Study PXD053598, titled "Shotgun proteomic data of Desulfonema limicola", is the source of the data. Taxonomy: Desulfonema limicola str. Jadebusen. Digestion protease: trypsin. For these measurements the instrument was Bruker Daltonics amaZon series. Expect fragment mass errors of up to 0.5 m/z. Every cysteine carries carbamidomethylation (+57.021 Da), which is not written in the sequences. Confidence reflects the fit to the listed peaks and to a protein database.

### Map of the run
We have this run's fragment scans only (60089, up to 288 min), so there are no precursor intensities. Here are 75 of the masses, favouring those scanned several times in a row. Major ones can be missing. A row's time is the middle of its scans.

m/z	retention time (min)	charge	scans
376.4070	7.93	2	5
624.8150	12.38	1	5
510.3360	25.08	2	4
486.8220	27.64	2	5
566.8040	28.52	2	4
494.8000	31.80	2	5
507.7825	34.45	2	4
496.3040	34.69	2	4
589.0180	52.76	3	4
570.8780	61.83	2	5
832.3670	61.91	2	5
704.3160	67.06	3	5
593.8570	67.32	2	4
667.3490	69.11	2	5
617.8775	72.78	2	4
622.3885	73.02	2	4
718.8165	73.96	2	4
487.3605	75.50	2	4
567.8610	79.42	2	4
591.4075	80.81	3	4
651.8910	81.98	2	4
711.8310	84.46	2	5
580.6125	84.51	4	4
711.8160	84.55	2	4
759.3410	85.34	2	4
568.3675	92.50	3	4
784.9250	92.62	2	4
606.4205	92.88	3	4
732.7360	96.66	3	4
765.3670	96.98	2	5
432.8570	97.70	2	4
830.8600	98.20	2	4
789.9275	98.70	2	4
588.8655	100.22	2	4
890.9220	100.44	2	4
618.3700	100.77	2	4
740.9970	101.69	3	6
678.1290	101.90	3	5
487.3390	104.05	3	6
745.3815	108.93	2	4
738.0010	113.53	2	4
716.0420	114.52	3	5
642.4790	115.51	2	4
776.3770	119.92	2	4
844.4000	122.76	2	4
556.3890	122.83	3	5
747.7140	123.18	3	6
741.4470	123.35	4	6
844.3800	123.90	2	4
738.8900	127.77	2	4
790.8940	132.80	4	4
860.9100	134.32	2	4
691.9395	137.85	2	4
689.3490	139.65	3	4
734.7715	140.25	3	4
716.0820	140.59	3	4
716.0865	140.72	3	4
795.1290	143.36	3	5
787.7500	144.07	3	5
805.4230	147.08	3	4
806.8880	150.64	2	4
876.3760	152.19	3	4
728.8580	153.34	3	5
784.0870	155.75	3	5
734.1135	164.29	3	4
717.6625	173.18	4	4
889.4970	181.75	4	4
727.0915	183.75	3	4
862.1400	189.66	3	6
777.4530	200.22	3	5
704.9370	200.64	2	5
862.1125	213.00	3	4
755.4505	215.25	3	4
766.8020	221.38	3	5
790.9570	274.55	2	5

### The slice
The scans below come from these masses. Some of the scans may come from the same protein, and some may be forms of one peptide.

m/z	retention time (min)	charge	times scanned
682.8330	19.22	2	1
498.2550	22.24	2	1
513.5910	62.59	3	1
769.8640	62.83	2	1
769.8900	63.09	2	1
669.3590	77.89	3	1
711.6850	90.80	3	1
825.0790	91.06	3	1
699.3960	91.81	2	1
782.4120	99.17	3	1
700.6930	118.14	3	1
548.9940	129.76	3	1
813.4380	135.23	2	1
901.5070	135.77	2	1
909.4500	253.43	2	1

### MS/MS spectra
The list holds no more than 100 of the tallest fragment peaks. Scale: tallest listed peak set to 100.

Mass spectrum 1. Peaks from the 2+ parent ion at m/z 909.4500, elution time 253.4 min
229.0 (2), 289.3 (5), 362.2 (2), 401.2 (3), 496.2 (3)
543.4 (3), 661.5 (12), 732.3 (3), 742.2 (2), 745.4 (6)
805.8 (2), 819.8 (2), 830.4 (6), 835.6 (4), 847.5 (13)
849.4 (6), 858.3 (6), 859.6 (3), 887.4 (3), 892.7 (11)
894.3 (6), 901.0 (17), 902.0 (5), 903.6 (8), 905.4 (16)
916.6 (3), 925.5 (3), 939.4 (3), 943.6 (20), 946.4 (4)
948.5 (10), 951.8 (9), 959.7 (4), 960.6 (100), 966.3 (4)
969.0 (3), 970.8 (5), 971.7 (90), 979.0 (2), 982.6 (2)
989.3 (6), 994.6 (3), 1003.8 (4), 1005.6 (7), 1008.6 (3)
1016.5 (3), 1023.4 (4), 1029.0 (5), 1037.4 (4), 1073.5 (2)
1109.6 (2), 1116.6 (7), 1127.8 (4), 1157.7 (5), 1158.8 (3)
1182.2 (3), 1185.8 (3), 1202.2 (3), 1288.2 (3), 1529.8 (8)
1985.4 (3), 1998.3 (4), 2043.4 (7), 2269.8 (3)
Hits: none found

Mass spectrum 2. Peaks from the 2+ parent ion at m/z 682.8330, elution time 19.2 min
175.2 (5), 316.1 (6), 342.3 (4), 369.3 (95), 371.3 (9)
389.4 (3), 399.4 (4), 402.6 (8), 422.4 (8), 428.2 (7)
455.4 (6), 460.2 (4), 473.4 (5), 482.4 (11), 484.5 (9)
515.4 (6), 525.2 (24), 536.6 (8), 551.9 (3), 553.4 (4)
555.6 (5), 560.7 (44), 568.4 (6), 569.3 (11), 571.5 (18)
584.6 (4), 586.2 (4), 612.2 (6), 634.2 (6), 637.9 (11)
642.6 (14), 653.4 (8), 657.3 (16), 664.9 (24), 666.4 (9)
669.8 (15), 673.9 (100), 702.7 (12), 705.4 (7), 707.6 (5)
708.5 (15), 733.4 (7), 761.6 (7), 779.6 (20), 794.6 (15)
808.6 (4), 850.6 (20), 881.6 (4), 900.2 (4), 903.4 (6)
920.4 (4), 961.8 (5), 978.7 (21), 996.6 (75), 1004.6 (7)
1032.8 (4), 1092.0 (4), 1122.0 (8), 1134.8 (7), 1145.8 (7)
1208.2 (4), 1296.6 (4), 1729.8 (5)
Hits:
#1 MIAAGAAAHSDHGR - 0.99
From: Carbon monoxide dehydrogenase (cooS, A0A975B6N3)
Interpreted peaks: 175.2 is y1, 369.3 is y3, 484.5 is y4, 515.4 is b6, 553.4 is y5-H2O, 560.7 is y12^2, 568.4 is b7-H2O, 571.5 is y5, 657.3 is b8, 673.9 is p-H2O^2, 708.5 is y6, 761.6 is y7-H2O, 779.6 is y7, 794.6 is b9, 850.6 is y8, 881.6 is b10, 978.7 is y10, 996.6 is b11

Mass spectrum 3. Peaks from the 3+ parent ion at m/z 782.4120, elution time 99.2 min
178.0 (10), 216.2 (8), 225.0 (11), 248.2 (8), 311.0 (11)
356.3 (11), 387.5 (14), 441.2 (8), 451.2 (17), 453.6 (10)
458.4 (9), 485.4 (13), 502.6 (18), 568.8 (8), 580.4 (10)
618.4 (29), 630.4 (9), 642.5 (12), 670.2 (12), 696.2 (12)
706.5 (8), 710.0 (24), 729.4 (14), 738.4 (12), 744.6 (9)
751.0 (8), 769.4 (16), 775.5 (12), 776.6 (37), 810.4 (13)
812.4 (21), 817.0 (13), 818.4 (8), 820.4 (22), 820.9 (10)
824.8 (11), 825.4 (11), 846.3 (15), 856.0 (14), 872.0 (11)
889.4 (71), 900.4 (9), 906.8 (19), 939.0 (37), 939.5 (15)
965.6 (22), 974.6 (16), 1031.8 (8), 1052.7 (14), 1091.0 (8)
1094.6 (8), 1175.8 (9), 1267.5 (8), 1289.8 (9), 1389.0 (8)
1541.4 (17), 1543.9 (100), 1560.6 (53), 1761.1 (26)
Hits:
#1 IELLVEDDVCKPEVATNTATK - 0.99
From: Amino acid ABC transporter, substrate-binding protein (dnl_54780, A0A975GIZ1)
Interpreted peaks: 225.0 is b2-H2O, 248.2 is y2, 356.3 is b3, 387.5 is y11^3, 441.2 is a4, 451.2 is b4-H2O, 580.4 is y11^2, 706.5 is y7 or b12^2, 710.0 is y13^2, 776.6 is p-H2O^3, 812.4 is b7, 820.4 is b14^2, 824.8 is y15^2, 856.0 is b15^2, 889.4 is y16^2, 906.8 is b16^2, 939.0 is y17^2, 1091.0 is b20-H2O^2

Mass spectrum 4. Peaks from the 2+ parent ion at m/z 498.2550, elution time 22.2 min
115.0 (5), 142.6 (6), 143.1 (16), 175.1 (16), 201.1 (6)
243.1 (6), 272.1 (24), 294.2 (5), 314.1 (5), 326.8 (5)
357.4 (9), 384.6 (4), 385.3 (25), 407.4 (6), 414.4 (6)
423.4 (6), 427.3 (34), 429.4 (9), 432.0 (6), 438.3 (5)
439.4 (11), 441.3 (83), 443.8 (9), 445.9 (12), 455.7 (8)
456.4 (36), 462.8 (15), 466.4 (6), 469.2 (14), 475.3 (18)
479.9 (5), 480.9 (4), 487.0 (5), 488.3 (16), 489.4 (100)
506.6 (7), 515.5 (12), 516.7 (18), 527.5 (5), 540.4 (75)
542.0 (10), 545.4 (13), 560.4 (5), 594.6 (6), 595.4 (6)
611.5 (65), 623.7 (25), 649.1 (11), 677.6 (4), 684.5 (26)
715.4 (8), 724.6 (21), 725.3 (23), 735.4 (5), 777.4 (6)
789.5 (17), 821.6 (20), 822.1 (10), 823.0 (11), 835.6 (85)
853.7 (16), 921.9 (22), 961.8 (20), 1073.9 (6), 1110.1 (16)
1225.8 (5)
Hits:
#1 AAELAVEHR - 0.99
From: Amino acid ABC transporter, substrate-binding protein (dnl_54780, A0A975GIZ1)
Interpreted peaks: 115.0 is a2, 143.1 is b2, 175.1 is y1, 272.1 is b3, 294.2 is y2-H2O, 357.4 is a4, 385.3 is b4, 423.4 is y3-H2O, 427.3 is y7^2, 438.3 is b5-H2O, 441.3 is y3, 456.4 is b5, 462.8 is y8^2, 489.4 is p-H2O^2, 527.5 is a6, 540.4 is y4, 611.5 is y5, 684.5 is b7, 724.6 is y6, 821.6 is b8, 853.7 is y7

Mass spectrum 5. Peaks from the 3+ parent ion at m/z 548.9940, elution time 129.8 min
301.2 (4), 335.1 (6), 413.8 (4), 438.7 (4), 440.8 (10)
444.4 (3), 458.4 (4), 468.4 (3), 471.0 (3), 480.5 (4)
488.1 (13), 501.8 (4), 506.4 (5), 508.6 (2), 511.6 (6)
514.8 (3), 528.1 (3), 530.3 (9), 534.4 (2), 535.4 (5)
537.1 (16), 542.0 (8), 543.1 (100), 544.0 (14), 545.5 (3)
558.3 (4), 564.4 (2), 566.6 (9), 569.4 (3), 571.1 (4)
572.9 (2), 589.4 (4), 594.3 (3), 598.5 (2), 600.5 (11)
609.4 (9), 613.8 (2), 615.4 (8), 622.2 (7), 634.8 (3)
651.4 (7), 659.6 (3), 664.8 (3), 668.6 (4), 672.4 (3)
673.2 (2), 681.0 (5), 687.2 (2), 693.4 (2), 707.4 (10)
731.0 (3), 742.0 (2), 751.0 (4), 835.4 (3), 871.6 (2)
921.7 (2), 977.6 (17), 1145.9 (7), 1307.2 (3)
Hits:
#1 ALQTEYVATPLGIIR - 0.90
From: Amino acid ABC transporter, substrate-binding protein (dnl_54780, A0A975GIZ1)
Interpreted peaks: 458.4 is y4, 668.6 is y6, 731.0 is y13^2, 977.6 is b9

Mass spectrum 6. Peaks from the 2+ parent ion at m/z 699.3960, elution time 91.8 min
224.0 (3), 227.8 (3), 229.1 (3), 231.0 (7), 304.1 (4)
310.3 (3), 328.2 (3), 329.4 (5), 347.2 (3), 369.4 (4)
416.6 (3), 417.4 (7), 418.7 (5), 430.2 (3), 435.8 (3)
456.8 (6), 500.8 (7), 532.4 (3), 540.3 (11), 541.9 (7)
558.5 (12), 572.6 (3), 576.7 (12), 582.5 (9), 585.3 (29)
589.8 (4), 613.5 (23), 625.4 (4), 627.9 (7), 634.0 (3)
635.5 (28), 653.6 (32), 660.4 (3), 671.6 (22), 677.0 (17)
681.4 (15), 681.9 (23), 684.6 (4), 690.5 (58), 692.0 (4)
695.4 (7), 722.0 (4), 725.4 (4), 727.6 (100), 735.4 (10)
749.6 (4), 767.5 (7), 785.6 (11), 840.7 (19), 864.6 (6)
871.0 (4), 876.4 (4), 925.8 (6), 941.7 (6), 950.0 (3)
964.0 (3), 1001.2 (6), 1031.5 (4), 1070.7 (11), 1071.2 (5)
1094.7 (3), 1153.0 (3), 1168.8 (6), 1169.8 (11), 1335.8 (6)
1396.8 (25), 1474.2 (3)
Hits:
#1 EVVETINPVLER - 0.99
From: Glutamate dehydrogenase (gdhA, A0A975B7G6)
Interpreted peaks: 310.3 is b3-H2O, 417.4 is y3, 540.3 is b5-H2O, 558.5 is b5, 576.7 is y10-H2O^2, 585.3 is y10^2, 613.5 is y5, 653.6 is b6-H2O, 671.6 is b6, 690.5 is p-H2O^2, 727.6 is y6, 767.5 is b7-H2O, 785.6 is b7, 840.7 is y7, 864.6 is b8-H2O, 941.7 is y8, 1070.7 is y9, 1094.7 is b10, 1169.8 is y10

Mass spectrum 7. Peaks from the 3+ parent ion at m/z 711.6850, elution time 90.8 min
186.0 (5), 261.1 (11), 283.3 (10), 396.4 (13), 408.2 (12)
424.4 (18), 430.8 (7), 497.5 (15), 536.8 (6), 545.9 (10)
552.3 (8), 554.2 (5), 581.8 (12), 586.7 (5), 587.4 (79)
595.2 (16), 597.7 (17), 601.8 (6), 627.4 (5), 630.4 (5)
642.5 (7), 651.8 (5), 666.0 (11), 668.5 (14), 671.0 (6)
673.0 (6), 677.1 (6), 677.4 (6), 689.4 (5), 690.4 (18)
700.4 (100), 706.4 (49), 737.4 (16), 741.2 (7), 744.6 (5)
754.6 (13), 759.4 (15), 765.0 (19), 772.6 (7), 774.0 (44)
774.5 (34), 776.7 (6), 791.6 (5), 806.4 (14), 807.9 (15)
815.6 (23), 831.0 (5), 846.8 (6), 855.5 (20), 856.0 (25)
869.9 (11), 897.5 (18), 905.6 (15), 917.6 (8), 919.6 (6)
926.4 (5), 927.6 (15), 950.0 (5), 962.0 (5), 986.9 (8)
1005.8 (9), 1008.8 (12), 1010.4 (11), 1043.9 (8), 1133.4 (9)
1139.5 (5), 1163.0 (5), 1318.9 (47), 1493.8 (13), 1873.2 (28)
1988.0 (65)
Hits:
#1 LDGKPVSYTEVEVEYYNK - 0.80
#2 something unlisted - 0.20
From: DUF4198 (dnl_49110, A0A975BBC6), if the peptide is right
Interpreted peaks: 396.4 is b4-H2O, 408.2 is y6^2, 424.4 is y3, 430.8 is b8^2, 545.9 is b10^2, 587.4 is y4, 700.4 is b13-H2O^2, 765.0 is b14-H2O^2, 774.0 is b14^2, 815.6 is y6, 855.5 is b15^2, 927.6 is y7-NH3, 1010.4 is y17^2, 1318.9 is b12, 1873.2 is b16

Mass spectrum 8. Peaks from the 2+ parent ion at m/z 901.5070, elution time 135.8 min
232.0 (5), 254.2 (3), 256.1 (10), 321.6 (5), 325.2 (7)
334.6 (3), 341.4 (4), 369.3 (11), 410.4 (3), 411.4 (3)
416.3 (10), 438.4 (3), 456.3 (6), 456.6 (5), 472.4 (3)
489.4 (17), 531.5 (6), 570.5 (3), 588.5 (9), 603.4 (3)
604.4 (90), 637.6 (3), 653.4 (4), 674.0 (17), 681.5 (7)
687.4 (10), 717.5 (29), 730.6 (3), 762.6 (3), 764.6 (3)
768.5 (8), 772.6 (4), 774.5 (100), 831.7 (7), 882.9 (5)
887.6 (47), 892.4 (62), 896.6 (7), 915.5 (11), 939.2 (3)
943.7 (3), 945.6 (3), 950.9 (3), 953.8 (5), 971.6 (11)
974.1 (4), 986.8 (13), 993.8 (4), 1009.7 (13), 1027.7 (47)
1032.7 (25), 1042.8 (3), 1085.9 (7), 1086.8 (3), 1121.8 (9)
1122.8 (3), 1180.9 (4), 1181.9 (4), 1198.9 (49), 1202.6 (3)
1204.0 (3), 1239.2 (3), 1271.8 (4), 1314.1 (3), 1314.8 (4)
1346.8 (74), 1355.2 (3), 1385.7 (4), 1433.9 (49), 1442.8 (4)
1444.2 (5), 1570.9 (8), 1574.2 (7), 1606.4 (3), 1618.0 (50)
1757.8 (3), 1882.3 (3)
Hits: unassigned

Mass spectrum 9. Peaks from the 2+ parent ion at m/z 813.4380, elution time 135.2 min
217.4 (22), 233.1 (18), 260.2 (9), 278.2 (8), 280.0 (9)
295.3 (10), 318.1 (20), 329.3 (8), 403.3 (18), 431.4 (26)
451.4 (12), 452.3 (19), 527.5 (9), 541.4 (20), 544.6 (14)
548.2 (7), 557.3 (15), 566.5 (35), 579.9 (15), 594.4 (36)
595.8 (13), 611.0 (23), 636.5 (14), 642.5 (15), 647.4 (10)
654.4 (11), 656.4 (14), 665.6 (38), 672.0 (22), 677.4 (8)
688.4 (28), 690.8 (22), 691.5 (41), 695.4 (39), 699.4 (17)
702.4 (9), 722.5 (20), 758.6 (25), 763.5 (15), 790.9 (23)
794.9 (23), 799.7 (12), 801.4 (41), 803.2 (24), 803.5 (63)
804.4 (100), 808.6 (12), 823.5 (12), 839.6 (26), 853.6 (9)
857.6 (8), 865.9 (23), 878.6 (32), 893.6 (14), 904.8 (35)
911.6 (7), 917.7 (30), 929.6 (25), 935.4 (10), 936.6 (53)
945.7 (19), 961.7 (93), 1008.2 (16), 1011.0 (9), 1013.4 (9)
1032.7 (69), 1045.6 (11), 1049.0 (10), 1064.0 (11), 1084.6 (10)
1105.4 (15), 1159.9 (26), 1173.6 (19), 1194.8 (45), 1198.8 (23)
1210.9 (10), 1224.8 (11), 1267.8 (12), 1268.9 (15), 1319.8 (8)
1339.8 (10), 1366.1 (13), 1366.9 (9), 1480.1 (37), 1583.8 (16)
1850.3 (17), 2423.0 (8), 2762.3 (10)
Hits:
#1 PYGLYAGNVFQGIVK - 0.99
From: DUF4198 (dnl_49110, A0A975BBC6)
Interpreted peaks: 403.3 is a4, 431.4 is b4, 527.5 is y5-NH3, 544.6 is y5, 566.5 is a5, 594.4 is b5, 647.4 is b6-H2O, 665.6 is b6, 691.5 is y6, 722.5 is b7, 790.9 is y7, 804.4 is p-H2O^2, 808.6 is a8, 904.8 is y8, 917.7 is b9-H2O, 961.7 is y9, 1032.7 is y10, 1210.9 is b11, 1267.8 is b12, 1366.1 is y13, 1366.9 is y13 M+1, 1480.1 is b14

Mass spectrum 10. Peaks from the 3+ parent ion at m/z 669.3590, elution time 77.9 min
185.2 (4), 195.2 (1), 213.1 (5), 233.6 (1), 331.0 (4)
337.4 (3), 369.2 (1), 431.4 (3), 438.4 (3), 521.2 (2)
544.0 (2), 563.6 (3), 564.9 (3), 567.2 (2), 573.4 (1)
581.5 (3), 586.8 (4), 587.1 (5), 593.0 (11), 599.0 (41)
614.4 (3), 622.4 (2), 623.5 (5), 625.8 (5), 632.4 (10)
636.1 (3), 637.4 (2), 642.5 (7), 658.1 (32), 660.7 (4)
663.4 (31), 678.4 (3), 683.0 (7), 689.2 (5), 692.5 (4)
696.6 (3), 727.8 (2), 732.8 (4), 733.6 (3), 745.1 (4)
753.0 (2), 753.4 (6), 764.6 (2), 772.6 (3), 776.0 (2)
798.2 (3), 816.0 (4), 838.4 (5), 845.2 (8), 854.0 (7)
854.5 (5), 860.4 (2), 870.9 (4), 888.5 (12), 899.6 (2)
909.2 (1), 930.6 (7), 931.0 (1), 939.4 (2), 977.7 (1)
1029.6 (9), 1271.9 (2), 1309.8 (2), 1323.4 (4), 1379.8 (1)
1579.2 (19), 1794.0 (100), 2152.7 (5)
Hits:
#1 LVSQDVHVVVGHICSGATK - 0.99
From: Amino acid ABC transporter, substrate-binding protein (dnl_54780, A0A975GIZ1)
Interpreted peaks: 185.2 is a2, 564.9 is y11^2, 593.0 is y17-H2O^3, 599.0 is y17^3, 623.5 is y6, 636.1 is b12^2, 642.5 is b6, 663.4 is p-H2O^3, 683.0 is y13^2, 692.5 is b13^2, 732.8 is y14^2, 772.6 is b14^2, 816.0 is b15^2, 854.0 is y16^2, 888.5 is y17-H2O^2, 977.7 is b9, 1029.6 is y10, 1579.2 is y15, 1794.0 is y17

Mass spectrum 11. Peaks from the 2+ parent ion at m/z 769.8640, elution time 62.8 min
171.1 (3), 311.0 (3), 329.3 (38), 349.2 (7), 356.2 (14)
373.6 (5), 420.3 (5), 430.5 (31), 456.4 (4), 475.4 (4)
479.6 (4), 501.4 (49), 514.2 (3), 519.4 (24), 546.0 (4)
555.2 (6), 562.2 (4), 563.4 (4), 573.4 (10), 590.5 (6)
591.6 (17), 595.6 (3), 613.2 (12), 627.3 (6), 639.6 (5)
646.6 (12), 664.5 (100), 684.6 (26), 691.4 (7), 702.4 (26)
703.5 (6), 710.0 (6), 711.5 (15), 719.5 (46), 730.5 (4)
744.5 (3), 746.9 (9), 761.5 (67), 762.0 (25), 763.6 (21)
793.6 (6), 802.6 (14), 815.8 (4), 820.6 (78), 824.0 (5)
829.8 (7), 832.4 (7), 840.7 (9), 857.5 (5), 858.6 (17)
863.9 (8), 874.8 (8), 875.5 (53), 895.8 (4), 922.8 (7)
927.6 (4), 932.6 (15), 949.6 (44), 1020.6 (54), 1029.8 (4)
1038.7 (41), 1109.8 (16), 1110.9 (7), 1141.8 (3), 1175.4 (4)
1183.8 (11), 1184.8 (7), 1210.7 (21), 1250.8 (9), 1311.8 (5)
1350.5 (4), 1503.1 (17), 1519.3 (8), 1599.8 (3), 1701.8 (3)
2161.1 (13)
Hits:
#1 VAGQYAEGVYATGPR - 0.99
From: Amino acid ABC transporter, substrate-binding protein (dnl_54780, A0A975GIZ1)
Interpreted peaks: 171.1 is b2, 329.3 is y3, 356.2 is b4, 430.5 is y4, 475.4 is y9^2, 501.4 is y5, 519.4 is b5, 573.4 is b6-NH3, 590.5 is b6, 646.6 is y6-H2O, 664.5 is y6, 691.4 is a7, 702.4 is b7-NH3, 703.5 is b7-NH3 M+1, 711.5 is y14-H2O^2, 719.5 is b7, 763.6 is y7, 802.6 is y8-H2O, 820.6 is y8, 857.5 is b9-H2O, 858.6 is b9-NH3, 875.5 is b9, 932.6 is y9-NH3, 949.6 is y9, 1020.6 is y10, 1038.7 is b10, 1109.8 is b11, 1110.9 is b11 M+1, 1183.8 is y11, 1184.8 is y11 M+1, 1210.7 is b12, 1250.8 is b13-NH3, 1311.8 is y12

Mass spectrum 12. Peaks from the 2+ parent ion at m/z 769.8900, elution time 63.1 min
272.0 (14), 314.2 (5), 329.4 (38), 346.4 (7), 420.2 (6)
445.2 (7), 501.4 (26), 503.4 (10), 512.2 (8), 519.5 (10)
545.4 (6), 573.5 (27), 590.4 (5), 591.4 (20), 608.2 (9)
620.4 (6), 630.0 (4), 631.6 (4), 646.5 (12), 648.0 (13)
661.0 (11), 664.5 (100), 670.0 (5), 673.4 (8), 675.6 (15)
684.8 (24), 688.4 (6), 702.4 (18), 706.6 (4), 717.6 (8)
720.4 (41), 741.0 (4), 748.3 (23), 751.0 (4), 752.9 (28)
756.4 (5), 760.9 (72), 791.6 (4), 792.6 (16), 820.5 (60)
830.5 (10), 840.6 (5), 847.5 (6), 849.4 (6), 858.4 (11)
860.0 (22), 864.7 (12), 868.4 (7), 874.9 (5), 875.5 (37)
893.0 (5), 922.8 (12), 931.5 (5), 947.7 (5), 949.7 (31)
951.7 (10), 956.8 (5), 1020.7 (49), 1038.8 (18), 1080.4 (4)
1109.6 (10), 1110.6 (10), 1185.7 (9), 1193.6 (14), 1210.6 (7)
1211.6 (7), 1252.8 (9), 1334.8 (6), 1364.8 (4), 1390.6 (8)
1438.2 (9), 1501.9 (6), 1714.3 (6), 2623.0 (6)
Same precursor as scan 11 and at about the same time. The peaks in common include scan 11's b10, b11, b12, y3, y6, y8, y9 and y10.
Hits:
#1 VAGQYAEGVYATGPR - 0.99
From: Amino acid ABC transporter, substrate-binding protein (dnl_54780, A0A975GIZ1)
Interpreted peaks: 272.0 is y2, 329.4 is y3, 501.4 is y5 or b5-H2O, 519.5 is b5, 573.5 is b6-NH3, 590.4 is b6, 646.5 is y6-H2O, 664.5 is y6, 684.8 is y13^2, 702.4 is b7-NH3, 720.4 is y14^2, 760.9 is p-H2O^2, 820.5 is y8, 847.5 is a9, 858.4 is b9-NH3, 875.5 is b9, 931.5 is y9-H2O, 949.7 is y9, 1020.7 is y10, 1038.8 is b10, 1109.6 is b11, 1193.6 is b12-NH3, 1210.6 is b12, 1211.6 is b12 M+1, 1364.8 is b14

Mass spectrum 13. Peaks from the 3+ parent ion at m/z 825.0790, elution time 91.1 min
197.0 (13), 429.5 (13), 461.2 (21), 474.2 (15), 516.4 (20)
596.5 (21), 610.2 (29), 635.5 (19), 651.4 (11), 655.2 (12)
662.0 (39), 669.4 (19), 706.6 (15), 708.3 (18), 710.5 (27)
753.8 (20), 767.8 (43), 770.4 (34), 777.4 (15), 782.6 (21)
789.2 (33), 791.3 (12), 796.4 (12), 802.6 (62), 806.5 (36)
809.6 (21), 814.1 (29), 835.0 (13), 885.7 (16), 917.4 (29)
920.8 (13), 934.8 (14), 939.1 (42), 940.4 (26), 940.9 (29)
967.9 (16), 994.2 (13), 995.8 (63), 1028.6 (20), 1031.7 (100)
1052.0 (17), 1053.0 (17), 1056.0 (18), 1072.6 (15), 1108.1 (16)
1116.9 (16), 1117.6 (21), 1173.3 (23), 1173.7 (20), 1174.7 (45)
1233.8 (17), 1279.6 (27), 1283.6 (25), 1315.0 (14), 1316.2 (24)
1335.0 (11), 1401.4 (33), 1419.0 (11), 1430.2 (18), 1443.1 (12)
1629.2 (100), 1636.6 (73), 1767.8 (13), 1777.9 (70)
Hits:
#1 KIELLVEDDVCKPEVATNTATK - 0.99
From: Amino acid ABC transporter, substrate-binding protein (dnl_54780, A0A975GIZ1)
Interpreted peaks: 516.4 is y10^2 or y5-H2O, 635.5 is y6, 651.4 is y12-H2O^2, 706.6 is y7, 767.8 is y14^2, 770.4 is b13^2, 782.6 is y21^3, 835.0 is b14^2, 934.8 is y9, 939.1 is y17^2, 995.8 is y18^2, 1031.7 is y10, 1052.0 is y19^2, 1116.9 is y20^2, 1173.3 is y21^2, 1419.0 is y13, 1767.8 is b15, 1777.9 is y16

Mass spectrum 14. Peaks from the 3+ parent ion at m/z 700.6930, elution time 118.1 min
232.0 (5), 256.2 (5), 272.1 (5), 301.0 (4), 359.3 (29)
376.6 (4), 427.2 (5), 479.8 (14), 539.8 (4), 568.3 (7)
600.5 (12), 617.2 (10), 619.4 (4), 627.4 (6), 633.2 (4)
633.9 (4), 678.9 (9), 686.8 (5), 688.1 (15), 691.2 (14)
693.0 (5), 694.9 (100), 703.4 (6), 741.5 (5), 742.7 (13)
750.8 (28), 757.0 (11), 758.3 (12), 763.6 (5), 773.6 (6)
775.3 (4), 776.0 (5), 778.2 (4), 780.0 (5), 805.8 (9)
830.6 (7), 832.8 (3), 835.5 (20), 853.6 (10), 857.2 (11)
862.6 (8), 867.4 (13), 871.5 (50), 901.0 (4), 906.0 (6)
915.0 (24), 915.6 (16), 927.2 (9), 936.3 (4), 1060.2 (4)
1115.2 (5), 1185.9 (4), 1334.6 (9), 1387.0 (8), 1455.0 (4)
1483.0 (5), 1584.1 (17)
Hits:
#1 YHGMAPTVSQIVSEGLASPR - 0.90
From: Tryptophan synthase beta chain (trpB1, A0A975B684)
Interpreted peaks: 359.3 is y3, 600.5 is y6, 633.9 is b12-H2O^2, 694.9 is p-H2O^3, 750.8 is b14^2, 758.3 is b7, 857.2 is b8, 862.6 is b17-H2O^2, 871.5 is b17^2, 906.0 is b18-H2O^2, 915.0 is b18^2, 915.6 is y9

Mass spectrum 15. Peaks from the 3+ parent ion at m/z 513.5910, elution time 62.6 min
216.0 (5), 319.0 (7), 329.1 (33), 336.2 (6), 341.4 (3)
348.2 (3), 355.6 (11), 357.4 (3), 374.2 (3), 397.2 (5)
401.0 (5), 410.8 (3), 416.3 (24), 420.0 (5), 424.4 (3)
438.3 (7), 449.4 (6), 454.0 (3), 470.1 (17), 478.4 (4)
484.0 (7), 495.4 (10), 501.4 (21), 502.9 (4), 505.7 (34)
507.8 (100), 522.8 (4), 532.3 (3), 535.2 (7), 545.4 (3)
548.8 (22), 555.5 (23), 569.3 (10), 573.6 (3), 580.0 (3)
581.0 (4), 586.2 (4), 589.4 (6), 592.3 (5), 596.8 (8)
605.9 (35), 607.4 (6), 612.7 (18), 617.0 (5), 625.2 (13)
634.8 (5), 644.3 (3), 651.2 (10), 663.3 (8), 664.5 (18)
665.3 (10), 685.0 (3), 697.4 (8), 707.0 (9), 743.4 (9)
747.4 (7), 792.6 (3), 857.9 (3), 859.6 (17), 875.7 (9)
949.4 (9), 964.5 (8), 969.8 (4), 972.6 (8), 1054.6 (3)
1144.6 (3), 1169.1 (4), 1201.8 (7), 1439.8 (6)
Same neutral mass as scan 12, in a different charge state and at about the same time. The peaks in common include that scan's b9, y3, y6, y9 and y13^2.
Hits:
#1 VAGQYAEGVYATGPR - 0.99
From: Amino acid ABC transporter, substrate-binding protein (dnl_54780, A0A975GIZ1)
Interpreted peaks: 329.1 is y3, 410.8 is y8^2, 438.3 is b9^2, 501.4 is y5, 507.8 is p-H2O^3, 555.5 is b11^2, 592.3 is y11^2, 605.9 is b12^2, 664.5 is y6, 665.3 is y6 M+1, 685.0 is y13^2, 875.7 is b9, 949.4 is y9, 1439.8 is y14

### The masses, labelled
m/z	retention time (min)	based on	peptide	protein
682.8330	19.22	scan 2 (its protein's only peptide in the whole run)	MIAAGAAAHSDHGR	cooS (rests on one peptide)
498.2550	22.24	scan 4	AAELAVEHR	Amino acid ABC transporter, substrate-binding protein (A0A975GIZ1)
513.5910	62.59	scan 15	VAGQYAEGVYATGPR	Amino acid ABC transporter, substrate-binding protein (A0A975GIZ1)
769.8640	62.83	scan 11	VAGQYAEGVYATGPR	Amino acid ABC transporter, substrate-binding protein (A0A975GIZ1)
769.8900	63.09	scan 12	VAGQYAEGVYATGPR	Amino acid ABC transporter, substrate-binding protein (A0A975GIZ1)
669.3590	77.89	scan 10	LVSQDVHVVVGHICSGATK	Amino acid ABC transporter, substrate-binding protein (A0A975GIZ1)
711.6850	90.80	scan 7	LDGKPVSYTEVEVEYYNK (uncertain)	DUF4198 (A0A975BBC6), if the peptide is right
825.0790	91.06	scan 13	KIELLVEDDVCKPEVATNTATK	Amino acid ABC transporter, substrate-binding protein (A0A975GIZ1)
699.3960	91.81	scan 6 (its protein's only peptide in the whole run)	EVVETINPVLER	gdhA (rests on one peptide)
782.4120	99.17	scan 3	IELLVEDDVCKPEVATNTATK	Amino acid ABC transporter, substrate-binding protein (A0A975GIZ1)
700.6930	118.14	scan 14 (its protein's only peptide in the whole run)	YHGMAPTVSQIVSEGLASPR	trpB1 (rests on one peptide)
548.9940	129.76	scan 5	ALQTEYVATPLGIIR	Amino acid ABC transporter, substrate-binding protein (A0A975GIZ1)
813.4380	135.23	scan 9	PYGLYAGNVFQGIVK	DUF4198 (A0A975BBC6)
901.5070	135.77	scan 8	no label	-
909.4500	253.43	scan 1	no label	-

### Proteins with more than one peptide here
- Scans 3, 4, 5, 10, 11, 12, 13 and 15: 6 peptides of Amino acid ABC transporter, substrate-binding protein (dnl_54780, A0A975GIZ1). These scans cover residues 56-64, 74-114, 269-283 and 339-353 of its 379 residues.